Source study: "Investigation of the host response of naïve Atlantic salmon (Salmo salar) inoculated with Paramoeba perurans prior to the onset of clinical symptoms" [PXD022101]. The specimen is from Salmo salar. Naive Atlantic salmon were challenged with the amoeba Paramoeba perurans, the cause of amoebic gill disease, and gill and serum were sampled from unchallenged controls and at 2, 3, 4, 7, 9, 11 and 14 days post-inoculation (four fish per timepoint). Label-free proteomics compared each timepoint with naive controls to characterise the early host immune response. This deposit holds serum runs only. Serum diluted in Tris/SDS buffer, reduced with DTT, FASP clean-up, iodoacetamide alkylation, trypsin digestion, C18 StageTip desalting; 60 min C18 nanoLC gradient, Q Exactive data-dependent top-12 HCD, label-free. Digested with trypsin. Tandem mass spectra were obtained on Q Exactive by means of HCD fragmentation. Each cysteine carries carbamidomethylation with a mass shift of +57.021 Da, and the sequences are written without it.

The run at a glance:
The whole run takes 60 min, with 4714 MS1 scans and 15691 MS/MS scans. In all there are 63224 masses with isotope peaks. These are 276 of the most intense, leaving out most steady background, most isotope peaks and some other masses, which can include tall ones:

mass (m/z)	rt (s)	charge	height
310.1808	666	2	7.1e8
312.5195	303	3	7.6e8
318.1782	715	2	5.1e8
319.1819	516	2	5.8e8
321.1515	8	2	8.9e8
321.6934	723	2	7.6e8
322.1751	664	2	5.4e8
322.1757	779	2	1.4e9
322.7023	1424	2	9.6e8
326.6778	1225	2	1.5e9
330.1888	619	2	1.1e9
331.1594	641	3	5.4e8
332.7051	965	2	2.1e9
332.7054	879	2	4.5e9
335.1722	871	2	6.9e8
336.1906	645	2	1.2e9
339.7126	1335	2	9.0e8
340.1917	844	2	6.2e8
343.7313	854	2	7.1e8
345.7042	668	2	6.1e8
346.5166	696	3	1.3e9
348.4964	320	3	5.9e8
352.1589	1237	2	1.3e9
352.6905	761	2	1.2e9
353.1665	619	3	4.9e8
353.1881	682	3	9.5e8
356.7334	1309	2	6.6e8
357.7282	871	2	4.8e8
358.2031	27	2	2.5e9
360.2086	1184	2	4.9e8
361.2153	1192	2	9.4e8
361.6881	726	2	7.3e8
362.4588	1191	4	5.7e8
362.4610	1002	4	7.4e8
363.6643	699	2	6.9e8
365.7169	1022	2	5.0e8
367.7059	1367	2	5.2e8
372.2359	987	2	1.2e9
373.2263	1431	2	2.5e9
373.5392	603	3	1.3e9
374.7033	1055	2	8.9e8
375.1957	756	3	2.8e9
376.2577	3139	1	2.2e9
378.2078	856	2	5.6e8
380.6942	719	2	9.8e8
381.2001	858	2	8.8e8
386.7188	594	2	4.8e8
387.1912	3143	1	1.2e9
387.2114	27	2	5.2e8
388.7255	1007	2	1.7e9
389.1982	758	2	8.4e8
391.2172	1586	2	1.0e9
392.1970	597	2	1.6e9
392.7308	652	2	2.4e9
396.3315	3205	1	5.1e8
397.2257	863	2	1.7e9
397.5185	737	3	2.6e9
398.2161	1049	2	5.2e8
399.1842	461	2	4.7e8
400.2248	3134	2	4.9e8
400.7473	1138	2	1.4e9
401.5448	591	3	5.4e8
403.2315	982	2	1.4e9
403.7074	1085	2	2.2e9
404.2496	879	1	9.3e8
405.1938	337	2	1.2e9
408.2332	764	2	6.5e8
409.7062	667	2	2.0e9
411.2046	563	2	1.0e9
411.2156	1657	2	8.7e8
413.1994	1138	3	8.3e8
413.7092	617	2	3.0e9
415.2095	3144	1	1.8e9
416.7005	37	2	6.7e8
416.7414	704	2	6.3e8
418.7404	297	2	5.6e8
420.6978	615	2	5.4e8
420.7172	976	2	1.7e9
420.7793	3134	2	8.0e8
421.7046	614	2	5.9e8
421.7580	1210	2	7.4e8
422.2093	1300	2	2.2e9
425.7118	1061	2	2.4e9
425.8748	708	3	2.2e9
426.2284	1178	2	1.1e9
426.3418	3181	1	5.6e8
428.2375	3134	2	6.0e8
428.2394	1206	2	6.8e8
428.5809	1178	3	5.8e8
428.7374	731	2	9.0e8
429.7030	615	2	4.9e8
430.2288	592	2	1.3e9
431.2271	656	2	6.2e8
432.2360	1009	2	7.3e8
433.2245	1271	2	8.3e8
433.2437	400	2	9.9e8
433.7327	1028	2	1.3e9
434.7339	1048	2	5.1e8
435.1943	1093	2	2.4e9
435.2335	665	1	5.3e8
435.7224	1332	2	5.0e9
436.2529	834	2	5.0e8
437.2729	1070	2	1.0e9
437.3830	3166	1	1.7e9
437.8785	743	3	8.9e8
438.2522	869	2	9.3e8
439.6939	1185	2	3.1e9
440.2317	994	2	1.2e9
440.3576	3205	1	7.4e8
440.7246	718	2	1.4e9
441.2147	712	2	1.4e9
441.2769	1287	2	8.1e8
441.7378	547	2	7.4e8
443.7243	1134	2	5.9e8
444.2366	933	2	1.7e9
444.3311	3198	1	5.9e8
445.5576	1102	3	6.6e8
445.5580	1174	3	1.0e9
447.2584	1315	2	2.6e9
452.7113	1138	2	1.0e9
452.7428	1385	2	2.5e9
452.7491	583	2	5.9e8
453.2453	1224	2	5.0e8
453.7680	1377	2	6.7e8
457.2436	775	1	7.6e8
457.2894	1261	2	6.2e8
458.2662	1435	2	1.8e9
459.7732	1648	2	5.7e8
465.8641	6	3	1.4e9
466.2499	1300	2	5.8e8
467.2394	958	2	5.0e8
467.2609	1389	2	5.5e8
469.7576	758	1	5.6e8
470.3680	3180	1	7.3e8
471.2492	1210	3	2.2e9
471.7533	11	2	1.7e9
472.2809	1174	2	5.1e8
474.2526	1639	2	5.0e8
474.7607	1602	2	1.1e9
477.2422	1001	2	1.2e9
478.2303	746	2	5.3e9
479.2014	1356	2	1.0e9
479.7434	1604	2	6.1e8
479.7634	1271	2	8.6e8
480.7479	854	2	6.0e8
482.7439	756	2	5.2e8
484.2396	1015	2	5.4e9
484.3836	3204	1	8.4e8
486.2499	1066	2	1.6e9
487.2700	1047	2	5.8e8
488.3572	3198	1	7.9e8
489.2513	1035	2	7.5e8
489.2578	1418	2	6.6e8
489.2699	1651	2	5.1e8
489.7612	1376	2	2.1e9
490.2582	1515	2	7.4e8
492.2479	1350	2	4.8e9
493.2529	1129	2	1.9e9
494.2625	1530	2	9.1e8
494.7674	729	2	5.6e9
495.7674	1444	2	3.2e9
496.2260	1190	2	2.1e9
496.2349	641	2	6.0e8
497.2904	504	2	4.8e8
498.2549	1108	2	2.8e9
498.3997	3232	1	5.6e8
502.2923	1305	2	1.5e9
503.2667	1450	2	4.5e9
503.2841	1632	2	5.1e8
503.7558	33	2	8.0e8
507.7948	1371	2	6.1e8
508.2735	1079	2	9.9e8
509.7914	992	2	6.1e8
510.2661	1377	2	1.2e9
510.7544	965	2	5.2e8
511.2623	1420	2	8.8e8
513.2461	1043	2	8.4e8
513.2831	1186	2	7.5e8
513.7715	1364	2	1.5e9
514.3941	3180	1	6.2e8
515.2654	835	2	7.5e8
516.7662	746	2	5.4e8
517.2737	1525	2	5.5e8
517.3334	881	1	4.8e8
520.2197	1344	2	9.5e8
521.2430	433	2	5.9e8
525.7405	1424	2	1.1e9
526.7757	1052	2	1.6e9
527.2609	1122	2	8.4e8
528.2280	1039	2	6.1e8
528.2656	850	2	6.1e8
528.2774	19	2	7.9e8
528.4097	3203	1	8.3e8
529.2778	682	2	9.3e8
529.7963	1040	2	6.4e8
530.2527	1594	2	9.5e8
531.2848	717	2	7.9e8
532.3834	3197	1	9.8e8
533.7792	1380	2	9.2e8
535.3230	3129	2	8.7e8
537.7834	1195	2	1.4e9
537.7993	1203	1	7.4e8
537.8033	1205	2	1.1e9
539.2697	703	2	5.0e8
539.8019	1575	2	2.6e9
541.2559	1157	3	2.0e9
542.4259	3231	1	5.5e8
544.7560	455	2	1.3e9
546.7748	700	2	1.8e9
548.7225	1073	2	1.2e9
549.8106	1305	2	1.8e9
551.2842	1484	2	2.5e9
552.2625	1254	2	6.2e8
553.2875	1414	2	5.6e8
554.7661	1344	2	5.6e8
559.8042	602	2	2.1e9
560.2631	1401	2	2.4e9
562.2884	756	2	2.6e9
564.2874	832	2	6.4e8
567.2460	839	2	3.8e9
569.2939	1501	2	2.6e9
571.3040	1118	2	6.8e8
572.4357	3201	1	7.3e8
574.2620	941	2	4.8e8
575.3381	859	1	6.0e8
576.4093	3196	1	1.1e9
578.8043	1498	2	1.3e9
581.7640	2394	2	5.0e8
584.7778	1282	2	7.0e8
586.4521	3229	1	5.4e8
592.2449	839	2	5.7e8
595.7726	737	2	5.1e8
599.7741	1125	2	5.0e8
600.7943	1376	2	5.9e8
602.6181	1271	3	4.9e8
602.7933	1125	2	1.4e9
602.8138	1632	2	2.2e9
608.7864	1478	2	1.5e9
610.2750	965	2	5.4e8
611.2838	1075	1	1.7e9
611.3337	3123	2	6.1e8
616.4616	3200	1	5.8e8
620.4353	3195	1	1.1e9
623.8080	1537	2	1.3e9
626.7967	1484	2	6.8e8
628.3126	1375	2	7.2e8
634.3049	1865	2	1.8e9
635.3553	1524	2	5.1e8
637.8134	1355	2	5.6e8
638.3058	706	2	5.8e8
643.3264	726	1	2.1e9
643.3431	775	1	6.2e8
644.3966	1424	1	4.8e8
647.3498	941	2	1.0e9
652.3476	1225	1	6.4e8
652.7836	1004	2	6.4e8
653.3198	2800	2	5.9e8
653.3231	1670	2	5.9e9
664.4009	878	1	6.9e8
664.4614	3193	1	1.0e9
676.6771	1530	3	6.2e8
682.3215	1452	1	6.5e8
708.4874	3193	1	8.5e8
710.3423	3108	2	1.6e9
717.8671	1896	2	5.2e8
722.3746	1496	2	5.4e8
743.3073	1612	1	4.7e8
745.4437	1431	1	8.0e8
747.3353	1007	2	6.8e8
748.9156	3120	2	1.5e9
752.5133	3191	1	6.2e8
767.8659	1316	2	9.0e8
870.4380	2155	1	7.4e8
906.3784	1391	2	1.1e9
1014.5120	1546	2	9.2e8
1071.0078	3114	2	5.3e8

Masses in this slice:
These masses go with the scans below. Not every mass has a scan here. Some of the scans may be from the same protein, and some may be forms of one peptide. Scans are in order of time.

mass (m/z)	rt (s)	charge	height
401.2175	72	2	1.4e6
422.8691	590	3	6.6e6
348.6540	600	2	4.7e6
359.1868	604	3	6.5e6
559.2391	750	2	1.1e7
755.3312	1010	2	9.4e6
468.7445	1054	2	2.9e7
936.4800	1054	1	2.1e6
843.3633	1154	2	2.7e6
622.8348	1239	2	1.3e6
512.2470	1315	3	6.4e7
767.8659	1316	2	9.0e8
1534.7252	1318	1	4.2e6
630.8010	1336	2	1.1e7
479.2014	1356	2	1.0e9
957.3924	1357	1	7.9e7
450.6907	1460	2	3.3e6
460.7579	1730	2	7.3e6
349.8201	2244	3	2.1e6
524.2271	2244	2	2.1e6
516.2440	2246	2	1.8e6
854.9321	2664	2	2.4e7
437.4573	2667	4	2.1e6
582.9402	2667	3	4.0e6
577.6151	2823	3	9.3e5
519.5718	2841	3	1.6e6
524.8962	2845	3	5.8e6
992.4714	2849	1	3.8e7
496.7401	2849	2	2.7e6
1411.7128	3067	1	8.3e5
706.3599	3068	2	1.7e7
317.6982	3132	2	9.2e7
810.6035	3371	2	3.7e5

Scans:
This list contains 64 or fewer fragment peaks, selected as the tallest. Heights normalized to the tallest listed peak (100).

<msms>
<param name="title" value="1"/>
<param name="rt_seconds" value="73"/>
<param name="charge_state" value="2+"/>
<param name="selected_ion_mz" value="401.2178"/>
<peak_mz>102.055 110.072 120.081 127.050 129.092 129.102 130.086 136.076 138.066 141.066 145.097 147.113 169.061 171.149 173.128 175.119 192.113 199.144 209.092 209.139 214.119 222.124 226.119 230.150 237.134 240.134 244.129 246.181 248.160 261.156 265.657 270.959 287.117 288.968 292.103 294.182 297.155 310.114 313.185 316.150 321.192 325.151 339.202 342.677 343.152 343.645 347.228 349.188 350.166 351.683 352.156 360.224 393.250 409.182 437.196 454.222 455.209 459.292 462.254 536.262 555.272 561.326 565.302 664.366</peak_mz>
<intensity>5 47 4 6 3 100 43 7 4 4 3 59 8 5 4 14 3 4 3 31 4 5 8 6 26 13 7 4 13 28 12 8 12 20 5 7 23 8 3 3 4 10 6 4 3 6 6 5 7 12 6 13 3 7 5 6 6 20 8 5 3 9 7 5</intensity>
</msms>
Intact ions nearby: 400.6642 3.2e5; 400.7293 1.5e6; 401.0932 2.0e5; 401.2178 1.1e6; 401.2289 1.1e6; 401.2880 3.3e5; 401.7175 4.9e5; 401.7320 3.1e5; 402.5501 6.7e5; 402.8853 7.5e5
Peptide call: HVMSVTK
Certainty: confident
From: Coagulation factor IX (f9a, A0A1S3STQ4)
Peaks accounted for:
H immonium	110.072
y(1)-H2O	129.102
y(1)-NH3	130.086
y(1)	147.113
a(2)	209.139
y(2)-H2O	230.150
b(2)	237.134
y(2)	248.160
y(3)	347.228
b(3)-H2O	350.166
b(4)-H2O	437.196
b(4)	455.209
b(5)-H2O	536.262
y(5)	565.302
y(6)	664.366

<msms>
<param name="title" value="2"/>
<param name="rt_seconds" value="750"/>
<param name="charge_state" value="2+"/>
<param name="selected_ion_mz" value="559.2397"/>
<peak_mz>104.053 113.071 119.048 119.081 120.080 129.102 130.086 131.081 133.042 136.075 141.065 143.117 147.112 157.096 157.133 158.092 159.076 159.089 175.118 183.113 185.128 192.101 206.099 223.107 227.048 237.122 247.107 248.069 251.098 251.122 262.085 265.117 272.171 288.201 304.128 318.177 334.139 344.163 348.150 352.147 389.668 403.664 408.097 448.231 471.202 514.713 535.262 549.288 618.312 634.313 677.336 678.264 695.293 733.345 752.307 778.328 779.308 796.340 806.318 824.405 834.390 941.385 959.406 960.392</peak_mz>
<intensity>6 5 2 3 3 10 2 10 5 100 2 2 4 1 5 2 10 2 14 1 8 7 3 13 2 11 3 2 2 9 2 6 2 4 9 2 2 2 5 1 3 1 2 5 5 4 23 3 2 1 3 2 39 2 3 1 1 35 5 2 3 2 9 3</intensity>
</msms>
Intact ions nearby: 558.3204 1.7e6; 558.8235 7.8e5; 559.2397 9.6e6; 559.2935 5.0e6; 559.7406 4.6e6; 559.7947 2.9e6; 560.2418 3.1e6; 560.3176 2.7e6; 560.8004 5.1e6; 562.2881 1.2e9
Peptide call: ASYTCSCLR
Certainty: confident
From: Coagulation factor IX (f9a, A0A1S3STQ4)
Peaks accounted for:
a(2)	131.081
C(cam) immonium	133.042
Y immonium	136.075
b(2)-H2O	141.065
y(1)-NH3	158.092
b(2)	159.076
y(1)	175.118
int(YT-CO)	237.122
int(YT-H2O)	247.107
int(CS)	248.069
int(TC)	262.085
int(YT)	265.117
y(2)	288.201
b(3)-H2O	304.128
int(SYT-H2O)	334.139
y(5)^2	348.150
int(SYT)	352.147
y(6)-H2O^2	389.668
int(CSC)	408.097
y(3)	448.231
y(7)-H2O^2	471.202
y(8)-H2O^2	514.713
y(4)	535.262
y(5)-NH3	678.264
y(5)	695.293
y(6)-H2O	778.328
y(6)-NH3	779.308
y(6)	796.340
y(7)-H2O	941.385
y(7)	959.406

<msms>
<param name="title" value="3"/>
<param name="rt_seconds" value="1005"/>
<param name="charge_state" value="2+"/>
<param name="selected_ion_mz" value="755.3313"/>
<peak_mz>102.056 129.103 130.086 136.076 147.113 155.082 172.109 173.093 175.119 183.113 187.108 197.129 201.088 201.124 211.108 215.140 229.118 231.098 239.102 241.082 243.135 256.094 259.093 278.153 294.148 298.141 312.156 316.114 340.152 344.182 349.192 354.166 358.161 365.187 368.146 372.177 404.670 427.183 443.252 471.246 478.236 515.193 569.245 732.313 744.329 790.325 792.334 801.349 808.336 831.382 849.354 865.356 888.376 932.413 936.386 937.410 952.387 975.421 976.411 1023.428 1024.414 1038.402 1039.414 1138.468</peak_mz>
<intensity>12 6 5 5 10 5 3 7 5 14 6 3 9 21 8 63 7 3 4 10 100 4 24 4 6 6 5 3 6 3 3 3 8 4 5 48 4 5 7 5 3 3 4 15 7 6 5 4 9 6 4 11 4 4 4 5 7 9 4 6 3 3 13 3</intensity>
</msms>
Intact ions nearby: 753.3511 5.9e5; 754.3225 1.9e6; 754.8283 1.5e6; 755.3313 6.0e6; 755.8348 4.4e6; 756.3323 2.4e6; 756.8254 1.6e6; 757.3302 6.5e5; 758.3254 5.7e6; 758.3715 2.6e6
Peptide call: IEEVSSGPGCEAM[+15.9949]K
Certainty: fairly confident
Not ruled out: IEEVSSGP[+15.9949]GCEAMK (doubtful)
The doubt is over which residue is modified.
From: Fibrinogen alpha chain (LOC106578169, A0A1S3N9Y0)
Peaks accounted for (top candidate):
E immonium	102.056
y(1)-H2O	129.103
y(1)-NH3	130.086
y(1)	147.113
int(GP)	155.082
int(EA-CO)	173.093
int(VS)	187.108
int(EA)	201.088
int(EV-CO)	201.124
int(EV-H2O)	211.108
a(2)	215.140
int(EV)	229.118
int(EE-CO)	231.098
int(EE-H2O)	241.082
b(2)	243.135
int(EE)	259.093
y(2)	294.148
int(EEV-H2O)	340.152
a(3)	344.182
b(3)-H2O	354.166
int(EEV)	358.161
y(3)	365.187
b(3)	372.177
y(7)^2	404.670
a(4)	443.252
b(4)	471.246
int(PGCEA)	515.193
y(7)-H2O	790.325
y(7)	808.336
y(8)	865.356
y(9)	952.387
y(10)-CH4SO	975.421
y(10)	1039.414

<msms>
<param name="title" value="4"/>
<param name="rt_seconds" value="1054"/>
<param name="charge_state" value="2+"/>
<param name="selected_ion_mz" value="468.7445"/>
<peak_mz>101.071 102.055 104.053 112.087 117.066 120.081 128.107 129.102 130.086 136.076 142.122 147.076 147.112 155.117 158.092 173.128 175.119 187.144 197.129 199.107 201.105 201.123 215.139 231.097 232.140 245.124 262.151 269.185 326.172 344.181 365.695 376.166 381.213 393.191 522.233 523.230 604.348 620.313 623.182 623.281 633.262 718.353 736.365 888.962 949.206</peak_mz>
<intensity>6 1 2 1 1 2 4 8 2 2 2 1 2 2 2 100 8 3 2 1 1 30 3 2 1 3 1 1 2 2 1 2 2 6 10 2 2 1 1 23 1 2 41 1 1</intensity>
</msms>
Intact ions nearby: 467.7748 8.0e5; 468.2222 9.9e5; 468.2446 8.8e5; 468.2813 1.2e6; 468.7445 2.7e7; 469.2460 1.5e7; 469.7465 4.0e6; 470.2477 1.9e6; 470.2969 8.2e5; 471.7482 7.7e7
Peptide call: TVITEMSR
Certainty: confident
From: Coagulation factor IX (f9a, A0A1S3STQ4)
Peaks accounted for:
E immonium	102.055
M immonium	104.053
R-NH3 immonium	112.087
y(1)-NH3	158.092
a(2)	173.128
y(1)	175.119
int(IT-CO)	187.144
int(IT-H2O)	197.129
b(2)	201.123
int(IT)	215.139
int(TE)	231.097
y(2)-NH3	245.124
y(2)	262.151
int(ITE-H2O)	326.172
int(ITE)	344.181
y(3)-NH3	376.166
y(3)	393.191
y(4)	522.233
y(5)	623.281
y(6)-H2O	718.353
y(6)	736.365

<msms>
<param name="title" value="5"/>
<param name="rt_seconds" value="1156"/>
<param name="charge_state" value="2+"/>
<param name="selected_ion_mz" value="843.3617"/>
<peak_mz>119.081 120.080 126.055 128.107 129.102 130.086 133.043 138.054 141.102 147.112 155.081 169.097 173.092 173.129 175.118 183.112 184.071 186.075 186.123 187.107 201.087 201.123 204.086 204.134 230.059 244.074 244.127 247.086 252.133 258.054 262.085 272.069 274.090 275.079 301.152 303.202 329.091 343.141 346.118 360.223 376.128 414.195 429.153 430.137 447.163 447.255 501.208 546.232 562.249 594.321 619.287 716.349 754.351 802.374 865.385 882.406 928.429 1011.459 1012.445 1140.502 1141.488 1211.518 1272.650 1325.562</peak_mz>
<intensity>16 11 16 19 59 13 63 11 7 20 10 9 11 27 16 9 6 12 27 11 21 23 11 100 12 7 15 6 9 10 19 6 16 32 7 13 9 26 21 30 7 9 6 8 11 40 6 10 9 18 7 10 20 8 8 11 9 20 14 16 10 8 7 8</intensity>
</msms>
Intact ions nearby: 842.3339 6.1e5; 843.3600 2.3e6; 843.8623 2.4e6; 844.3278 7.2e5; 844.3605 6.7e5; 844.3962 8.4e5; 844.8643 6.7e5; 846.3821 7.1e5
Peptide call: VTCNAEEQCFSGVGK
Certainty: confident
From: Sperm acrosome membrane-associated protein 4 (LOC106588217, A0ABM3E376)
Peaks accounted for:
F immonium	120.080
y(1)-H2O	129.102
y(1)-NH3	130.086
C(cam) immonium	133.043
y(1)	147.112
int(AE-CO)	173.092
a(2)	173.129
b(2)-H2O	183.112
y(2)-H2O	186.123
y(2)-NH3	187.107
int(AE)	201.087
b(2)	201.123
y(2)	204.134
int(TC-H2O)	244.074
int(SGV)	244.127
int(CN-CO)	247.086
int(TC)	262.085
int(CN)	275.079
int(SGVG)	301.152
y(3)	303.202
b(3)-H2O	343.141
int(CNA)	346.118
y(4)	360.223
int(TCN)	376.128
int(TCNA)	447.163
y(5)	447.255
b(5)	546.232
y(6)	594.321
y(7)	754.351
y(8)-NH3	865.385
y(8)	882.406
y(9)	1011.459
y(10)	1140.502
y(11)	1211.518
y(12)	1325.562

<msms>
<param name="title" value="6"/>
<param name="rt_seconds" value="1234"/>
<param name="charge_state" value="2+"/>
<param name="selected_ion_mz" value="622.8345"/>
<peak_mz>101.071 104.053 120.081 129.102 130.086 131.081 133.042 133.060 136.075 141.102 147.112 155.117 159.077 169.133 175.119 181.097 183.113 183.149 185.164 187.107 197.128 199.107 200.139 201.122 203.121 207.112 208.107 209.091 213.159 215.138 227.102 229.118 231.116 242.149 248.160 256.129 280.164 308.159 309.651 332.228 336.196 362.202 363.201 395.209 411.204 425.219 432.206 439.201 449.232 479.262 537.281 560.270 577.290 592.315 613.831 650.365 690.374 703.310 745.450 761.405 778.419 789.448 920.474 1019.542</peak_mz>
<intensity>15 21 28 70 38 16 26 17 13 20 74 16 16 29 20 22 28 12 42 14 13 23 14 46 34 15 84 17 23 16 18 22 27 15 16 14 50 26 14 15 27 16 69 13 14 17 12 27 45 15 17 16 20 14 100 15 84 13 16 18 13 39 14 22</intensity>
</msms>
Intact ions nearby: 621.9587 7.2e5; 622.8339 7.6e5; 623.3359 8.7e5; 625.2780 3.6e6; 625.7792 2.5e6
Peptide call: QPVMVLQSNTK
Certainty: confident
From: a variant or close relative of Transcobalamin-2 (TCO2, C0H8M3)
Peaks accounted for:
a(1)	101.071
M immonium	104.053
y(1)-H2O	129.102
y(1)-NH3	130.086
y(1)	147.112
int(PV-CO)	169.133
int(VL-CO)	185.164
int(PV)	197.128
int(VM-CO)	203.121
b(2)-H2O	208.107
b(2)-NH3	209.091
int(VL)	213.159
int(VM)	231.116
int(LQ)	242.149
y(2)	248.160
b(3)-NH3	308.159
y(3)	362.202
y(4)-NH3	432.206
b(4)-NH3	439.201
y(4)	449.232
b(5)-H2O	537.281
y(5)-NH3	560.270
y(5)	577.290
p-H2O^2	613.831
b(6)-H2O	650.365
y(6)	690.374
b(7)-H2O	778.419
y(7)	789.448
y(8)	920.474
y(9)	1019.542

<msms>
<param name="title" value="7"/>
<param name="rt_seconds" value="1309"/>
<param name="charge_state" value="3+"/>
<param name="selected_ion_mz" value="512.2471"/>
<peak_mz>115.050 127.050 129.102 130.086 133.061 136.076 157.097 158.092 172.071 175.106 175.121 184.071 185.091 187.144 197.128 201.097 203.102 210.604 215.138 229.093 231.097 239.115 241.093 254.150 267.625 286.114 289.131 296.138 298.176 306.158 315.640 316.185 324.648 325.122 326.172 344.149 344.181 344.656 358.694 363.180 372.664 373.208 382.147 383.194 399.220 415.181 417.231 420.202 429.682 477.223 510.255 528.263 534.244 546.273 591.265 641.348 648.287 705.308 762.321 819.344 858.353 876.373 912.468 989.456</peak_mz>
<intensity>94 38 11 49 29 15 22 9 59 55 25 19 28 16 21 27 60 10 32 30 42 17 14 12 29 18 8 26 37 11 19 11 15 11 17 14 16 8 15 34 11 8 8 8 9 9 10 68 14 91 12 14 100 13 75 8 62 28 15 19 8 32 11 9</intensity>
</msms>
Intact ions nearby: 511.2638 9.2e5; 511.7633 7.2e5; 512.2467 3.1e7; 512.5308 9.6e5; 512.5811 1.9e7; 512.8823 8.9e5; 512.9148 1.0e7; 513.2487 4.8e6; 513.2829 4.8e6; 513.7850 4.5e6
Peptide call: TTITELGGGGGGGGGGMR
Certainty: confident
From: Fibrinogen alpha chain (LOC106578169, A0A1S3N9Y0)
Peaks accounted for:
int(GG)	115.050
y(1)-NH3	158.092
int(GGG)	172.071
a(2)	175.106
y(1)	175.121
b(2)-H2O	185.091
int(TI-CO)	187.144
int(TI-H2O)	197.128
b(2)	203.102
y(4)^2	210.604
int(TI)	215.138
int(GGGG)	229.093
int(TE)	231.097
y(5)^2	239.115
y(6)^2	267.625
y(2)-NH3	289.131
y(7)^2	296.138
b(3)-H2O	298.176
y(2)	306.158
b(3)	316.185
y(8)^2	324.648
int(ITE-H2O)	326.172
int(ITE)	344.181
y(3)	363.180
b(4)-H2O	399.220
b(4)	417.231
y(4)	420.202
y(5)	477.223
b(5)-H2O	528.263
y(6)	534.244
b(5)	546.273
y(7)	591.265
b(6)-H2O	641.348
y(8)	648.287
y(9)	705.308
y(10)	762.321
y(11)	819.344
y(12)	876.373
y(13)	989.456

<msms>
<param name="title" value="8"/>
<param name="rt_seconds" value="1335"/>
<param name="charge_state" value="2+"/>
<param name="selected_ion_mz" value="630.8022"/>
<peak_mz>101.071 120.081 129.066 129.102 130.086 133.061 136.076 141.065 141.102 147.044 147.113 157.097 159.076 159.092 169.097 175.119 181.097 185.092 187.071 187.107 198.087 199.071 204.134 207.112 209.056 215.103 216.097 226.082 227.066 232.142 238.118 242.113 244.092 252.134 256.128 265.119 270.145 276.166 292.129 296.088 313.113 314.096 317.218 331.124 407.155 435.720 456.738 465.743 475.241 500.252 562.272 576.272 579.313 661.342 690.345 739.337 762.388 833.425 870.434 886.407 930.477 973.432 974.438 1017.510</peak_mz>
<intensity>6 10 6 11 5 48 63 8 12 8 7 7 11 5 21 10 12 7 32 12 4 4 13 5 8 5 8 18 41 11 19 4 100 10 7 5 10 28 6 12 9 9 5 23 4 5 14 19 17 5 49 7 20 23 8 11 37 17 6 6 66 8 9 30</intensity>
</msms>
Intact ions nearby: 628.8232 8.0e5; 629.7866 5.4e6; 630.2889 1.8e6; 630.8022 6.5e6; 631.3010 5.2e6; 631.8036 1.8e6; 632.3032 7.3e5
Peptide call: DQSPATVSGWGR
Certainty: confident
From: Coagulation factor IX (f9a, A0A1S3STQ4)
Peaks accounted for:
Q immonium	101.071
int(PA-CO)	141.102
int(SP-CO)	157.097
W immonium	159.092
int(PA)	169.097
y(1)	175.119
int(SP)	185.092
int(VS)	187.107
a(2)	216.097
b(2)-H2O	226.082
b(2)-NH3	227.066
y(2)	232.142
int(SPA-H2O)	238.118
b(2)	244.092
int(PAT-H2O)	252.134
int(SPA)	256.128
int(PAT)	270.145
b(3)-H2O	313.113
b(3)-NH3	314.096
b(3)	331.124
y(9)-H2O^2	456.738
y(9)^2	465.743
y(4)	475.241
y(10)-H2O^2	500.252
y(5)	562.272
y(6)	661.342
y(7)	762.388
y(8)	833.425
y(9)	930.477
y(10)	1017.510

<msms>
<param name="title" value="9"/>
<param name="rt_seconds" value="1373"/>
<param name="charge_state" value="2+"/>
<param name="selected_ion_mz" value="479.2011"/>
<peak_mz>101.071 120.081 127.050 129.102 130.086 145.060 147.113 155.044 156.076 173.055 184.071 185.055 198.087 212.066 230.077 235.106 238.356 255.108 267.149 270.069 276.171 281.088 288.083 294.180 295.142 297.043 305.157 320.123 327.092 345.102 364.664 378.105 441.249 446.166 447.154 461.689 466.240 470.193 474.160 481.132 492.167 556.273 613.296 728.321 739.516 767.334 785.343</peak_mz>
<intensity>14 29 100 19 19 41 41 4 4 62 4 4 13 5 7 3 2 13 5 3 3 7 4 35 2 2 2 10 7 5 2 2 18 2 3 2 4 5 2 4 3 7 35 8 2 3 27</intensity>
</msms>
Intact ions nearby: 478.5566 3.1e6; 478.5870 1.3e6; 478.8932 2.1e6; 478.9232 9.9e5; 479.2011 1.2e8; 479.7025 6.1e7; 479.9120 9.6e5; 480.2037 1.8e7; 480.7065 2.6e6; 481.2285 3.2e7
Peptide call: GDGDGDFFK
Certainty: confident
From: Fibrinogen alpha chain (LOC106578169, A0A1S3N9Y0)
Peaks accounted for:
F immonium	120.081
y(1)-H2O	129.102
y(1)-NH3	130.086
a(2)	145.060
y(1)	147.113
b(2)-H2O	155.044
b(2)	173.055
b(3)-H2O	212.066
b(3)	230.077
int(FF-CO)	267.149
y(2)-H2O	276.171
int(DGD)	288.083
y(2)	294.180
int(FF)	295.142
int(GDF)	320.123
b(4)-H2O	327.092
b(4)	345.102
y(6)^2	364.664
y(3)	441.249
p-H2O^2	470.193
y(4)	556.273
y(5)	613.296
y(6)	728.321
y(7)-H2O	767.334
y(7)	785.343

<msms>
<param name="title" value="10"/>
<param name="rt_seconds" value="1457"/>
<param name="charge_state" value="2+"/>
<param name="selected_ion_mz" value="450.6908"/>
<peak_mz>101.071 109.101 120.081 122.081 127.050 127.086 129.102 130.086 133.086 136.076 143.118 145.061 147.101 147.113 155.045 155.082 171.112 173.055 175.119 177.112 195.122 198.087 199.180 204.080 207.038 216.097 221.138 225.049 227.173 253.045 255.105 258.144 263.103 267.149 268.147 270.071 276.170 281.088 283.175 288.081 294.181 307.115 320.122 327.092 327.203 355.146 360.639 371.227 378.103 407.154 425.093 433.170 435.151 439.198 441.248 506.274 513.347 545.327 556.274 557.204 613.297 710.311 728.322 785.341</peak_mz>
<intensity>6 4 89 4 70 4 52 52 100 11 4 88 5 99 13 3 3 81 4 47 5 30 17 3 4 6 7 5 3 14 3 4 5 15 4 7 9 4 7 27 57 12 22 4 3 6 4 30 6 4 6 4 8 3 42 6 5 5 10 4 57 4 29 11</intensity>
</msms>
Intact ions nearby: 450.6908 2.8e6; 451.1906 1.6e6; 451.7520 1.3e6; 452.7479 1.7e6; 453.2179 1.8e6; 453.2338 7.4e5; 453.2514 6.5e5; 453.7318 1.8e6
Compared with scan 9, this peptide measures about 57.02 Da lighter. Shared peaks include scan 9's y(1), y(2), y(3), y(4), y(5), y(6) and y(7). Shifted by that mass: scan 9's b(3) to 173.055 (b(2) here), b(4) to 288.081 (b(3) here).
Peptide call: DGDGDFFK
Certainty: confident
From: Fibrinogen alpha chain (LOC106578169, A0A1S3N9Y0)
Peaks accounted for:
F immonium	120.081
y(1)-H2O	129.102
y(1)-NH3	130.086
a(2)	145.061
y(1)	147.113
b(2)-H2O	155.045
b(2)	173.055
int(DF)	263.103
b(3)-H2O	270.071
y(2)-H2O	276.170
b(3)	288.081
y(2)	294.181
int(GDF)	320.122
b(4)-H2O	327.092
int(DGDF)	435.151
y(3)	441.248
y(4)	556.274
y(5)	613.297
y(6)-H2O	710.311
y(6)	728.322
y(7)	785.341

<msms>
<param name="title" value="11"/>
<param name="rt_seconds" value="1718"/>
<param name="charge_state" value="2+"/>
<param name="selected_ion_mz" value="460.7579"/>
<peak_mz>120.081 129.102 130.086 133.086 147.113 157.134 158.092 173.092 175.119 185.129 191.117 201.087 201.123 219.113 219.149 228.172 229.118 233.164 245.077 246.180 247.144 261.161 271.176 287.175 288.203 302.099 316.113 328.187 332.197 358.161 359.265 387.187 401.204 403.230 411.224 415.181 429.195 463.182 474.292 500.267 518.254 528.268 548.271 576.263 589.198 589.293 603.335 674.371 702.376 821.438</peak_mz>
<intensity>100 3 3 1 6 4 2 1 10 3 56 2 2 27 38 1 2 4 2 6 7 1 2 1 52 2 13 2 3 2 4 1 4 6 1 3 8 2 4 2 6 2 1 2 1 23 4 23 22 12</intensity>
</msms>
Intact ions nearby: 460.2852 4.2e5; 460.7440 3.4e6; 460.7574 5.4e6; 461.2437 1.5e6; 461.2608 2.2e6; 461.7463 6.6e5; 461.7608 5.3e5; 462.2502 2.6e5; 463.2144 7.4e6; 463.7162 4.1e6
Peptide call: VFAEDLVK
Certainty: confident
From: Coagulation factor IX (f9a, A0A1S3STQ4)
Peaks accounted for:
F immonium	120.081
y(1)-H2O	129.102
y(1)-NH3	130.086
y(1)	147.113
int(AE-CO)	173.092
int(AE)	201.087
int(DL-CO)	201.123
a(2)	219.149
y(2)-H2O	228.172
int(DL)	229.118
int(ED)	245.077
y(2)	246.180
b(2)	247.144
int(AED)	316.113
int(DLV)	328.187
int(EDL)	358.161
y(3)	359.265
y(7)^2	411.224
int(AEDL)	429.195
int(FAED)	463.182
y(4)	474.292
y(5)	603.335
y(6)	674.371
y(7)	821.438
Likely interfering peptide: AFLADDIR (2+), giving y(1) 175.119, b(2) 219.113, y(2) 288.203, b(3) 332.197, y(3) 403.230, y(4) 518.254, y(5) 589.293, y(6) 702.376

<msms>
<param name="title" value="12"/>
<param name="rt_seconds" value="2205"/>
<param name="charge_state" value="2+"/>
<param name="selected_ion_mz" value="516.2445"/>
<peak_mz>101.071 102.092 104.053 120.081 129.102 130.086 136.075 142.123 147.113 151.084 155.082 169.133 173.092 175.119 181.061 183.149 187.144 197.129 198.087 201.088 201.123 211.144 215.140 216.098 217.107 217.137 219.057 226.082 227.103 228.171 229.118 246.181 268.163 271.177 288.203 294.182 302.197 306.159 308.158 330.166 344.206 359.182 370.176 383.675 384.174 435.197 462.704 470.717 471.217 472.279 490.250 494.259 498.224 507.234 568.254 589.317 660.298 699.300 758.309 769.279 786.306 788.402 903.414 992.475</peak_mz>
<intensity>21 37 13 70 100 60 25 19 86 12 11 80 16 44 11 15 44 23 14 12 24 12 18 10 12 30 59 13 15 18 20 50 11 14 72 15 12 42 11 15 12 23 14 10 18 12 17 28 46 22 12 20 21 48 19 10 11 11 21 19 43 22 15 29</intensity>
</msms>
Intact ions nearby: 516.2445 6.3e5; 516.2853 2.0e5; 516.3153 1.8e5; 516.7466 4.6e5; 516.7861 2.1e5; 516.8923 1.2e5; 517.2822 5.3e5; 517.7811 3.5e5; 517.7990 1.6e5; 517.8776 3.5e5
Peptide call: QDFFPEVK, carrying a sodium ion in place of a proton (+21.982 Da) at an undetermined site
Certainty: fairly confident
From: Fibrinogen alpha chain (LOC106578169, A0A1S3N9Y0)
Peaks accounted for:
a(1)	101.071
F immonium	120.081
y(1)-H2O	129.102
y(1)-NH3	130.086
y(1)	147.113
a(2)	216.098
b(2)-H2O	226.082
y(2)-H2O	228.171
y(2)	246.181
y(4)	494.259
p-H2O^2	507.234
a(6)	758.309
b(6)-NH3	769.279
b(6)	786.306
y(6)	788.402
y(7)	903.414

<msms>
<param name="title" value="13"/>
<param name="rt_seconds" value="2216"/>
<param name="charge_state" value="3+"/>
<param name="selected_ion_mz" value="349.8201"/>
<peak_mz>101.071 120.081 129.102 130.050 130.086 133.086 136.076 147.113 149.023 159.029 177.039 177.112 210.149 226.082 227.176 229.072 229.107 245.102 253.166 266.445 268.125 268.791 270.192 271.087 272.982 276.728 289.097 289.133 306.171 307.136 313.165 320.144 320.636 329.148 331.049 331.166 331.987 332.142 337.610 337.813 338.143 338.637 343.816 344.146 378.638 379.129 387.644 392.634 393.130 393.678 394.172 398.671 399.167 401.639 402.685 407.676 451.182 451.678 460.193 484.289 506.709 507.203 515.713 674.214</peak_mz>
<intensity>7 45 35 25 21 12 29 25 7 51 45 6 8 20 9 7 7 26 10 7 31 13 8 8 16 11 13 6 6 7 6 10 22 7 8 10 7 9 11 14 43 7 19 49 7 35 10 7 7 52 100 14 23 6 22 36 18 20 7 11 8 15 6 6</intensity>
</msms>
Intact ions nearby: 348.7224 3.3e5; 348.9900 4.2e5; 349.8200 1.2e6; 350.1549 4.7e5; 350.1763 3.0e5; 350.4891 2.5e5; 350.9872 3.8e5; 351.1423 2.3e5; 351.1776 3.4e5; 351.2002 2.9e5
Peptide call: QDFFPEVK with a calcium ion in place of two protons (+37.947 Da); the site is not settled
Certainty: fairly confident
From: Fibrinogen alpha chain (LOC106578169, A0A1S3N9Y0)
Peaks accounted for:
a(1)	101.071
F immonium	120.081
y(1)-H2O	129.102
y(1)-NH3	130.086
y(1)	147.113
b(2)-H2O	226.082
y(6)^3	268.791
y(7)^3	307.136
y(5)-H2O^2	320.144
y(5)-NH3^2	320.636
y(5)^2	329.148
p-H2O^3	343.816
p-NH3^3	344.146
y(6)-H2O^2	393.678
y(6)-NH3^2	394.172
y(6)^2	402.685
y(7)-NH3^2	451.678
y(7)^2	460.193

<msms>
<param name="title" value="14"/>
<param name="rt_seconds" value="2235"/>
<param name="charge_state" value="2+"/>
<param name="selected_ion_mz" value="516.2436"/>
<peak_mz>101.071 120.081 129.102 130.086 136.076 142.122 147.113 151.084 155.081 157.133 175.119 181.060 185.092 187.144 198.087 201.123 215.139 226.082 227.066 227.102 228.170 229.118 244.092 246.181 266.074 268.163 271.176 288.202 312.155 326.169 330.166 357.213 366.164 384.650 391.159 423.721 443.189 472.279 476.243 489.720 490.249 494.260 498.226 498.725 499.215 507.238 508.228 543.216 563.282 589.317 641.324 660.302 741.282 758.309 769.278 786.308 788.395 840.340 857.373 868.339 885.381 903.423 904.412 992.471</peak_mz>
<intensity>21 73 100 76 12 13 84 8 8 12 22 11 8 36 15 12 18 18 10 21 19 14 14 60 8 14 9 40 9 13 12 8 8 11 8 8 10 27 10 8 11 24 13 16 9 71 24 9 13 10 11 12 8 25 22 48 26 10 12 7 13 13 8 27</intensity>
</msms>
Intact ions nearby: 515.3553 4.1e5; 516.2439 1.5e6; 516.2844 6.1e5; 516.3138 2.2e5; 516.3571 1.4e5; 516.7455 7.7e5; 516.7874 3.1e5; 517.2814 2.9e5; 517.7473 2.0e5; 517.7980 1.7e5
The same precursor as scan 12. Shared peaks include scan 12's b(6), y(1), y(2), y(4), y(6) and y(7).
Peptide call: QDFFPEVK, carrying a sodium ion in place of a proton (+21.982 Da) at an undetermined site
Certainty: fairly confident
From: Fibrinogen alpha chain (LOC106578169, A0A1S3N9Y0)
Peaks accounted for:
a(1)	101.071
F immonium	120.081
y(1)-H2O	129.102
y(1)-NH3	130.086
y(1)	147.113
b(2)-H2O	226.082
b(2)-NH3	227.066
y(2)-H2O	228.170
b(2)	244.092
y(2)	246.181
b(3)	391.159
y(4)-H2O	476.243
y(4)	494.260
p-H2O^2	507.238
y(5)	641.324
a(6)	758.309
b(6)-NH3	769.278
b(6)	786.308
y(6)	788.395
b(7)-NH3	868.339
b(7)	885.381
y(7)	903.423

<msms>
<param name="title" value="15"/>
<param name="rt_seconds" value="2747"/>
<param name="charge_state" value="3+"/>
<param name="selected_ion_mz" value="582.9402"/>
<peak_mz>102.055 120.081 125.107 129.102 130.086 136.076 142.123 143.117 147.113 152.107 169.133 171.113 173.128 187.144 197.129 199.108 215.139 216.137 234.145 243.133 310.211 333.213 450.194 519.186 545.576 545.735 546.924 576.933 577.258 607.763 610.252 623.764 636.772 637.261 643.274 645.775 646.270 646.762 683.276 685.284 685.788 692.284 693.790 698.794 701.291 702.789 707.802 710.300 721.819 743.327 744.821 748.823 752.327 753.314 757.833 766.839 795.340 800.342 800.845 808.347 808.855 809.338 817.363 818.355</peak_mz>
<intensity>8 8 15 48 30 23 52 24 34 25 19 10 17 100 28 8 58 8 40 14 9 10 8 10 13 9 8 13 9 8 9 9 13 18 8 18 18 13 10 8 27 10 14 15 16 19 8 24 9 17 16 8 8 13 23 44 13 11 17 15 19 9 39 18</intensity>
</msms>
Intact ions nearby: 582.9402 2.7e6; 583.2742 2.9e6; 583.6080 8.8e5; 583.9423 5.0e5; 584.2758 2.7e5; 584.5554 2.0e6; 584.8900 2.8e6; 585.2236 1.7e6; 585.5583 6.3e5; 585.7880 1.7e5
Peptide call: LTLEAEGSSASSAATVSK, carrying a calcium ion in place of two protons (+37.947 Da) at an undetermined site
Certainty: fairly confident
From: Fibrinogen alpha chain (LOC106578169, A0A1S3N9Y0)
Peaks accounted for:
E immonium	102.055
y(1)-H2O	129.102
y(1)-NH3	130.086
y(1)	147.113
a(2)	187.144
b(2)-H2O	197.129
b(2)	215.139
y(2)-H2O	216.137
y(2)	234.145
int(LE)	243.133
b(3)-H2O	310.211
y(3)	333.213
p-H2O^3	576.933
p-NH3^3	577.258
y(13)^2	610.252
y(14)-H2O^2	636.772
y(14)-NH3^2	637.261
y(14)^2	645.775
y(14)^2 isotope	646.270
y(15)-H2O^2	701.291
y(15)^2	710.300
y(16)-H2O^2	757.833
y(16)^2	766.839
y(17)-NH3^2	808.855
y(17)^2	817.363

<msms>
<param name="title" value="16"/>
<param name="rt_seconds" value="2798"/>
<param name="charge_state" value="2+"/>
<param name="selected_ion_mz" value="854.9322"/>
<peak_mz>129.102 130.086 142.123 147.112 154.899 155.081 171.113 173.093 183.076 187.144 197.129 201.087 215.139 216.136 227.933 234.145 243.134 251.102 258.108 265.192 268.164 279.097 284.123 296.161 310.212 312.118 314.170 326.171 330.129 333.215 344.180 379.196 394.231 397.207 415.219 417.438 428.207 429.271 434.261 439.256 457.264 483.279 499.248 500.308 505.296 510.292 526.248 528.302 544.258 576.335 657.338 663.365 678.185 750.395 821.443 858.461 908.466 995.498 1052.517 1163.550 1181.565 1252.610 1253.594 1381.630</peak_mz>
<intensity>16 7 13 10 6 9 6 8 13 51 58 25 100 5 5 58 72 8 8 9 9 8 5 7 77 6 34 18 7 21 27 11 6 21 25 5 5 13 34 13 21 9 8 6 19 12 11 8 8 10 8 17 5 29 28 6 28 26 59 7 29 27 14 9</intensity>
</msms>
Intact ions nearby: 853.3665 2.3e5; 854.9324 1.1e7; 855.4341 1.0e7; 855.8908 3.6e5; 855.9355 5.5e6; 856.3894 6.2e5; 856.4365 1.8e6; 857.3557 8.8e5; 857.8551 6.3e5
Compared with scan 15, the neutral mass is about 37.95 Da lighter. Shared peaks include scan 15's b(2), y(1), y(2) and y(3).
Peptide call: LTLEAEGSSASSAATVSK
Certainty: confident
From: Fibrinogen alpha chain (LOC106578169, A0A1S3N9Y0)
Peaks accounted for:
y(1)-H2O	129.102
y(1)-NH3	130.086
y(1)	147.112
int(AT-H2O)	155.081
int(AT)	173.093
int(EA-H2O)	183.076
a(2)	187.144
b(2)-H2O	197.129
int(EA)	201.087
b(2)	215.139
y(2)-H2O	216.136
y(2)	234.145
int(LE)	243.134
int(AEG)	258.108
int(LEA-H2O)	296.161
b(3)-H2O	310.212
int(EAE-H2O)	312.118
int(LEA)	314.170
int(TLE-H2O)	326.171
int(EAE)	330.129
y(3)	333.215
int(TLE)	344.180
int(TLEA)	415.219
a(4)	429.271
y(4)	434.261
b(4)-H2O	439.256
b(4)	457.264
a(5)	500.308
y(5)	505.296
b(5)-H2O	510.292
b(5)	528.302
y(6)	576.335
b(6)	657.338
y(7)	663.365
y(8)	750.395
y(9)	821.443
y(10)	908.466
y(11)	995.498
y(12)	1052.517
y(13)-H2O	1163.550
y(13)	1181.565
y(14)	1252.610
y(15)	1381.630

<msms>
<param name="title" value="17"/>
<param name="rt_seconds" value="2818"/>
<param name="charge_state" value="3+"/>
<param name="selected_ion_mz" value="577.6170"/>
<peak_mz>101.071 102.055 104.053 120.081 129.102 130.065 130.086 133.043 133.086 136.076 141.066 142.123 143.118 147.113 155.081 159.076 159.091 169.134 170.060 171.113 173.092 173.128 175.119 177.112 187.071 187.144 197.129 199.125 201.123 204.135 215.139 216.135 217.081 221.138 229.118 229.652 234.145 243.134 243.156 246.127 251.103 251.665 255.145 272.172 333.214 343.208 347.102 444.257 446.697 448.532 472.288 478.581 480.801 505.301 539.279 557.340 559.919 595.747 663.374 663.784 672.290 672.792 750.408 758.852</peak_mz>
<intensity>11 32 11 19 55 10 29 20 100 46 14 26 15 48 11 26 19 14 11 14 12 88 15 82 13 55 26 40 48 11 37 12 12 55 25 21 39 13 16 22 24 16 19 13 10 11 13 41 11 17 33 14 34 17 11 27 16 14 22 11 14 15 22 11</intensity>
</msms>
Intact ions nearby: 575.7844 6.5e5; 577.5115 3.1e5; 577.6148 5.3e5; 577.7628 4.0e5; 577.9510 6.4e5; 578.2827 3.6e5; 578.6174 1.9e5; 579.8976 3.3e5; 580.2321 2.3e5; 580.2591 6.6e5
Peptide call: LTLEAEGSSASSAATVSK plus a sodium ion in place of a proton (+21.982 Da), site not determined
Certainty: tentative
From: Fibrinogen alpha chain (LOC106578169, A0A1S3N9Y0), if the peptide is right
Peaks accounted for:
E immonium	102.055
y(1)-H2O	129.102
y(1)-NH3	130.086
y(1)	147.113
a(2)	187.144
b(2)-H2O	197.129
b(2)	215.139
y(2)-H2O	216.135
y(2)	234.145
y(3)	333.214
y(5)	505.301
y(7)	663.374
y(8)	750.408
y(16)^2	758.852

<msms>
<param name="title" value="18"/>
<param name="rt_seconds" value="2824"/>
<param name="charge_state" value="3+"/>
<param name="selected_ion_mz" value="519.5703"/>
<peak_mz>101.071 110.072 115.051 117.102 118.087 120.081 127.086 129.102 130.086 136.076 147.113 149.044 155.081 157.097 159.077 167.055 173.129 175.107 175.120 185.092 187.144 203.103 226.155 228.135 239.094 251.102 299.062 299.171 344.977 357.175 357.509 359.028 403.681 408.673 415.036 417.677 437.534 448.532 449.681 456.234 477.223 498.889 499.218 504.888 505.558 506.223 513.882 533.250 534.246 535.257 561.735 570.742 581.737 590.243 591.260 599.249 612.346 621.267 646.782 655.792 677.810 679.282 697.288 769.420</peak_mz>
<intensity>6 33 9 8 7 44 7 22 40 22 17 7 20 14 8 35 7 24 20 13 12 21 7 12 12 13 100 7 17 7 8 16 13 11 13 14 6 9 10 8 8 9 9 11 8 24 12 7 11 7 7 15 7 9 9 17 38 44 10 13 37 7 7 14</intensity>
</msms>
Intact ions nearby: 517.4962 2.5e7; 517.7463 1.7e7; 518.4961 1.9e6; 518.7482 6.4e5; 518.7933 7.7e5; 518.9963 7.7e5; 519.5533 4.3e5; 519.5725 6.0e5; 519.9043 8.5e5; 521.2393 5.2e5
Peptide call: unidentified

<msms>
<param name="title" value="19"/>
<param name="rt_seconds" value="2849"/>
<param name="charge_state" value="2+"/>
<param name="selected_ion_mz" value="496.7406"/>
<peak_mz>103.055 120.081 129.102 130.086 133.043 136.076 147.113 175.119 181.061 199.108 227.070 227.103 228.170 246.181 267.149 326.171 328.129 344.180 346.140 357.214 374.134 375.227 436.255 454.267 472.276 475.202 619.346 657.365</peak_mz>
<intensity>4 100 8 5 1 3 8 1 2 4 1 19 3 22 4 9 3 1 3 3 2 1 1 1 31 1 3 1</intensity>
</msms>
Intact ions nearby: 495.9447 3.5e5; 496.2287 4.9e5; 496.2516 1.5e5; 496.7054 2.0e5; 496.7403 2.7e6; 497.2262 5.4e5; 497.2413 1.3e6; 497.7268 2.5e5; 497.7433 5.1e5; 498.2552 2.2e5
Peptide call: [-17.0265]-QDFFPEVK
Certainty: confident
From: Fibrinogen alpha chain (LOC106578169, A0A1S3N9Y0)
Peaks accounted for:
F immonium	120.081
y(1)-H2O	129.102
y(1)-NH3	130.086
y(1)	147.113
int(PE-CO)	199.108
int(PE)	227.103
y(2)-H2O	228.170
y(2)	246.181
int(PEV)	326.171
a(3)	346.140
y(3)-H2O	357.214
b(3)	374.134
y(3)	375.227
y(4)-H2O	454.267
y(4)	472.276
y(5)	619.346

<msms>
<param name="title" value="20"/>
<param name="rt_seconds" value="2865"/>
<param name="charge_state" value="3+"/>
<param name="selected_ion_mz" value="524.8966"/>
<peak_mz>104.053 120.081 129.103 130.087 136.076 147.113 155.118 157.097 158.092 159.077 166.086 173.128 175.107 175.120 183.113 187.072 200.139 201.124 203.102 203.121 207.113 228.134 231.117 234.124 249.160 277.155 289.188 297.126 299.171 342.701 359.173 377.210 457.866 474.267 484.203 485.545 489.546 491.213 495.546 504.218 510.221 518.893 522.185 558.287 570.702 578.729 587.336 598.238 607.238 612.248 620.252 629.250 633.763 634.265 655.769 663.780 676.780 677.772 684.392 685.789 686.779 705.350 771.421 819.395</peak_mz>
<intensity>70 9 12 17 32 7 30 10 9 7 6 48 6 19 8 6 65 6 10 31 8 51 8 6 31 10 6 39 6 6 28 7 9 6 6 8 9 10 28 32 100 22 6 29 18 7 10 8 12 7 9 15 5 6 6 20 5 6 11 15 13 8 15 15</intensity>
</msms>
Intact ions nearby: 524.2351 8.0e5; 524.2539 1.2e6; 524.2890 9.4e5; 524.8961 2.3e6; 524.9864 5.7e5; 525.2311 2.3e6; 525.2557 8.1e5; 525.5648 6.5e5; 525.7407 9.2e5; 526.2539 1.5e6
Peptide call: TTITELGGGGGGGGGGMR + a calcium ion in place of two protons (+37.947 Da) (site open)
Certainty: doubtful
From: Fibrinogen alpha chain (LOC106578169, A0A1S3N9Y0), if the peptide is right
Peaks accounted for:
M immonium	104.053
y(1)-NH3	158.092
a(2)	175.107
y(1)	175.120
b(2)	203.102
y(17)^3	491.213
p-H2O^3	518.893
y(14)^2	578.729
y(15)-H2O^2	620.252
y(15)^2	629.250
y(16)-H2O^2	676.780
y(16)^2	685.789

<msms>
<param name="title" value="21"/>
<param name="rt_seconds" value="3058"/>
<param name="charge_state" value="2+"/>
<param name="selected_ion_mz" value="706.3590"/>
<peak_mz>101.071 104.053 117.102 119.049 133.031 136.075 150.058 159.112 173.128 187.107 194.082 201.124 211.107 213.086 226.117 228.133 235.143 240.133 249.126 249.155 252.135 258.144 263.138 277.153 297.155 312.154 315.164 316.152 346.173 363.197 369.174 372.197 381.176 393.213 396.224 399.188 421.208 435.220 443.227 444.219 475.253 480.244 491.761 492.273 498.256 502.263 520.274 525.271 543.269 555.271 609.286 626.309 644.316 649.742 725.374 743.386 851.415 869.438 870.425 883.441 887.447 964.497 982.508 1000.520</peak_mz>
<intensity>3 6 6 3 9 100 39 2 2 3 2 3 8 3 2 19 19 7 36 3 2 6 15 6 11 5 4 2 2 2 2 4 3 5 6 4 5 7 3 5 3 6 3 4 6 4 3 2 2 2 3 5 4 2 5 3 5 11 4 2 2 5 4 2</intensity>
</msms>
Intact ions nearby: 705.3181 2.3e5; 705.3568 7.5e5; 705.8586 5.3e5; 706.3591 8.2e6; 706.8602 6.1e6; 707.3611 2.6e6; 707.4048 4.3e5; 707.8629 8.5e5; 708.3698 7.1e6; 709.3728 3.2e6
Peptide call: VQSVETVGSLYVM
Certainty: confident
From: Fibrinogen alpha chain (LOC106578169, A0A1S3N9Y0)
Peaks accounted for:
Q immonium	101.071
M immonium	104.053
Y immonium	136.075
y(1)	150.058
int(SV-CO)	159.112
int(SV)	187.107
b(2)-NH3	211.107
b(2)	228.133
int(YV-CO)	235.143
int(TVG-H2O)	240.133
y(2)	249.126
int(TVG)	258.144
int(YV)	263.138
int(LY)	277.153
b(3)-H2O	297.155
b(3)	315.164
b(4)-H2O	396.224
int(GSLY)	421.208
y(4)	525.271
b(5)	543.269
b(6)-H2O	626.309
b(6)	644.316
b(7)-H2O	725.374
b(7)	743.386
y(8)-H2O	851.415
y(8)	869.438
b(9)-NH3	870.425
b(9)	887.447
b(10)-H2O	982.508
b(10)	1000.520

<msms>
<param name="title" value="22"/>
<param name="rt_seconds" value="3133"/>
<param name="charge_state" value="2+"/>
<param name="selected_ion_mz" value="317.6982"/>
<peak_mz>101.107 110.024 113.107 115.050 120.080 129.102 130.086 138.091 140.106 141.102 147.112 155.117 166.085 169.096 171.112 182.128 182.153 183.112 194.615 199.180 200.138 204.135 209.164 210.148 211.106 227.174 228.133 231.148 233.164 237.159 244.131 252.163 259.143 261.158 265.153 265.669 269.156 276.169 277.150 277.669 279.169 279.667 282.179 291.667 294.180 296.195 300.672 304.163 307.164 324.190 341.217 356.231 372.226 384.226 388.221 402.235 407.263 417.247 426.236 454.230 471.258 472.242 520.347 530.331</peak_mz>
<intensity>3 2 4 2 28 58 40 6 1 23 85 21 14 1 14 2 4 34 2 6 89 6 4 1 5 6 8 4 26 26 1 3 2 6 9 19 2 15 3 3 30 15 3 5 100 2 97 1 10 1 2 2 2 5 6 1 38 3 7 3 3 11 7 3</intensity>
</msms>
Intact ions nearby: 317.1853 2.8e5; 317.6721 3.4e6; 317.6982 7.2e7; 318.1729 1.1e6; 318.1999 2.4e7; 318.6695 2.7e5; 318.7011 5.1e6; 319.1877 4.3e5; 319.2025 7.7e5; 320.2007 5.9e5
Peptide call: unassigned

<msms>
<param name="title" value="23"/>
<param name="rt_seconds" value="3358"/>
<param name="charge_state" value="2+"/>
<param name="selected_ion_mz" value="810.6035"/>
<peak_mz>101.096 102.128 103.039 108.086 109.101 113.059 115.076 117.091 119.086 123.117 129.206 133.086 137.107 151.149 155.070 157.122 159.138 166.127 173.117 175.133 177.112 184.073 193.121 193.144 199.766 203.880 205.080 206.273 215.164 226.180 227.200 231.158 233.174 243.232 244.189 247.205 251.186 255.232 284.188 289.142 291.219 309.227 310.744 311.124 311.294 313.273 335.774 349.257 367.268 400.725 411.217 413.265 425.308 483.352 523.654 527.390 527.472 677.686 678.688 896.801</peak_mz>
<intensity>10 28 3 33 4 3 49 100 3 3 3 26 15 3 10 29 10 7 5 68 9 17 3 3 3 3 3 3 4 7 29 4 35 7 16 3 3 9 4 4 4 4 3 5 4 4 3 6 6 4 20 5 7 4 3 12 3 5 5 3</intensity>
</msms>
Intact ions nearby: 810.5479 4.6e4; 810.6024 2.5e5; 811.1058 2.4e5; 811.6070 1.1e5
Peptide call: none found

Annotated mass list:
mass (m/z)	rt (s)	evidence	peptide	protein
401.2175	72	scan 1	HVMSVTK	f9a
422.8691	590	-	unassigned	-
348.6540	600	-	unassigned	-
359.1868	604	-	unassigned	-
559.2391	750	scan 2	ASYTCSCLR	f9a
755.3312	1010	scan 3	IEEVSSGPGCEAM[+15.9949]K (site uncertain)	Fibrinogen alpha chain (A0A1S3N9Y0)
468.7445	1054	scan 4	TVITEMSR	f9a
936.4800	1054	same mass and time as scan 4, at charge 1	TVITEMSR	f9a
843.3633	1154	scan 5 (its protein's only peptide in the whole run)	VTCNAEEQCFSGVGK	Sperm acrosome membrane-associated protein 4 (A0ABM3E376) (rests on one peptide)
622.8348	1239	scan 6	QPVMVLQSNTK	a variant or close relative of TCO2
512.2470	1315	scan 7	TTITELGGGGGGGGGGMR	Fibrinogen alpha chain (A0A1S3N9Y0)
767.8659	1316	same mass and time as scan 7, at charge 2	TTITELGGGGGGGGGGMR	Fibrinogen alpha chain (A0A1S3N9Y0)
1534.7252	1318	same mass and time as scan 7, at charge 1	TTITELGGGGGGGGGGMR	Fibrinogen alpha chain (A0A1S3N9Y0)
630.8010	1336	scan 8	DQSPATVSGWGR	f9a
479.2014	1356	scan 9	GDGDGDFFK	Fibrinogen alpha chain (A0A1S3N9Y0)
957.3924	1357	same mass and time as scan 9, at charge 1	GDGDGDFFK	Fibrinogen alpha chain (A0A1S3N9Y0)
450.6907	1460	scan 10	DGDGDFFK	Fibrinogen alpha chain (A0A1S3N9Y0)
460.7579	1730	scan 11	VFAEDLVK	f9a
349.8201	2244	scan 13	QDFFPEVK + a calcium ion in place of two protons (+37.947 Da) (site open)	Fibrinogen alpha chain (A0A1S3N9Y0)
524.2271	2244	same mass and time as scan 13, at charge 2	QDFFPEVK with a calcium ion in place of two protons (+37.947 Da); the site is not settled	Fibrinogen alpha chain (A0A1S3N9Y0)
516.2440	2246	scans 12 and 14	QDFFPEVK, carrying a sodium ion in place of a proton (+21.982 Da) at an undetermined site	Fibrinogen alpha chain (A0A1S3N9Y0)
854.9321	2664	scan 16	LTLEAEGSSASSAATVSK	Fibrinogen alpha chain (A0A1S3N9Y0)
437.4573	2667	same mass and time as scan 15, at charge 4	LTLEAEGSSASSAATVSK + a calcium ion in place of two protons (+37.947 Da) (site open)	Fibrinogen alpha chain (A0A1S3N9Y0)
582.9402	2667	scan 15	LTLEAEGSSASSAATVSK, carrying a calcium ion in place of two protons (+37.947 Da) at an undetermined site	Fibrinogen alpha chain (A0A1S3N9Y0)
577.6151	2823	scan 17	LTLEAEGSSASSAATVSK and a sodium ion in place of a proton (+21.982 Da), position not fixed by the fragments (only a guess)	Fibrinogen alpha chain (A0A1S3N9Y0), if the peptide is right
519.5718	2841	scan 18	unassigned	-
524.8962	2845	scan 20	TTITELGGGGGGGGGGMR plus a calcium ion in place of two protons (+37.947 Da), site not determined (only a guess)	Fibrinogen alpha chain (A0A1S3N9Y0), if the peptide is right
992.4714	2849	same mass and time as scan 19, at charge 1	[-17.0265]-QDFFPEVK	Fibrinogen alpha chain (A0A1S3N9Y0)
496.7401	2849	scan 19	[-17.0265]-QDFFPEVK	Fibrinogen alpha chain (A0A1S3N9Y0)
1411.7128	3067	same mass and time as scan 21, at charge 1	VQSVETVGSLYVM	Fibrinogen alpha chain (A0A1S3N9Y0)
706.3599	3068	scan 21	VQSVETVGSLYVM	Fibrinogen alpha chain (A0A1S3N9Y0)
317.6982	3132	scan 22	unassigned	-
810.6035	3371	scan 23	unassigned	-

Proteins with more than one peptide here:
- Scans 1, 2, 4, 8 and 11: 5 peptides of Coagulation factor IX (f9a, A0A1S3STQ4). These scans cover residues 128-136, 201-208, 364-383 and 481-487 of its 496 residues.
- Scans 3, 7, 9, 10, 12, 13, 14, 15, 16, 19 and 21: 7 peptides of Fibrinogen alpha chain (LOC106578169, A0A1S3N9Y0). These scans cover residues 209-221, 245-252, 256-273, 310-336 and 385-398 of its 503 residues. Scans 17 and 20 may belong here too.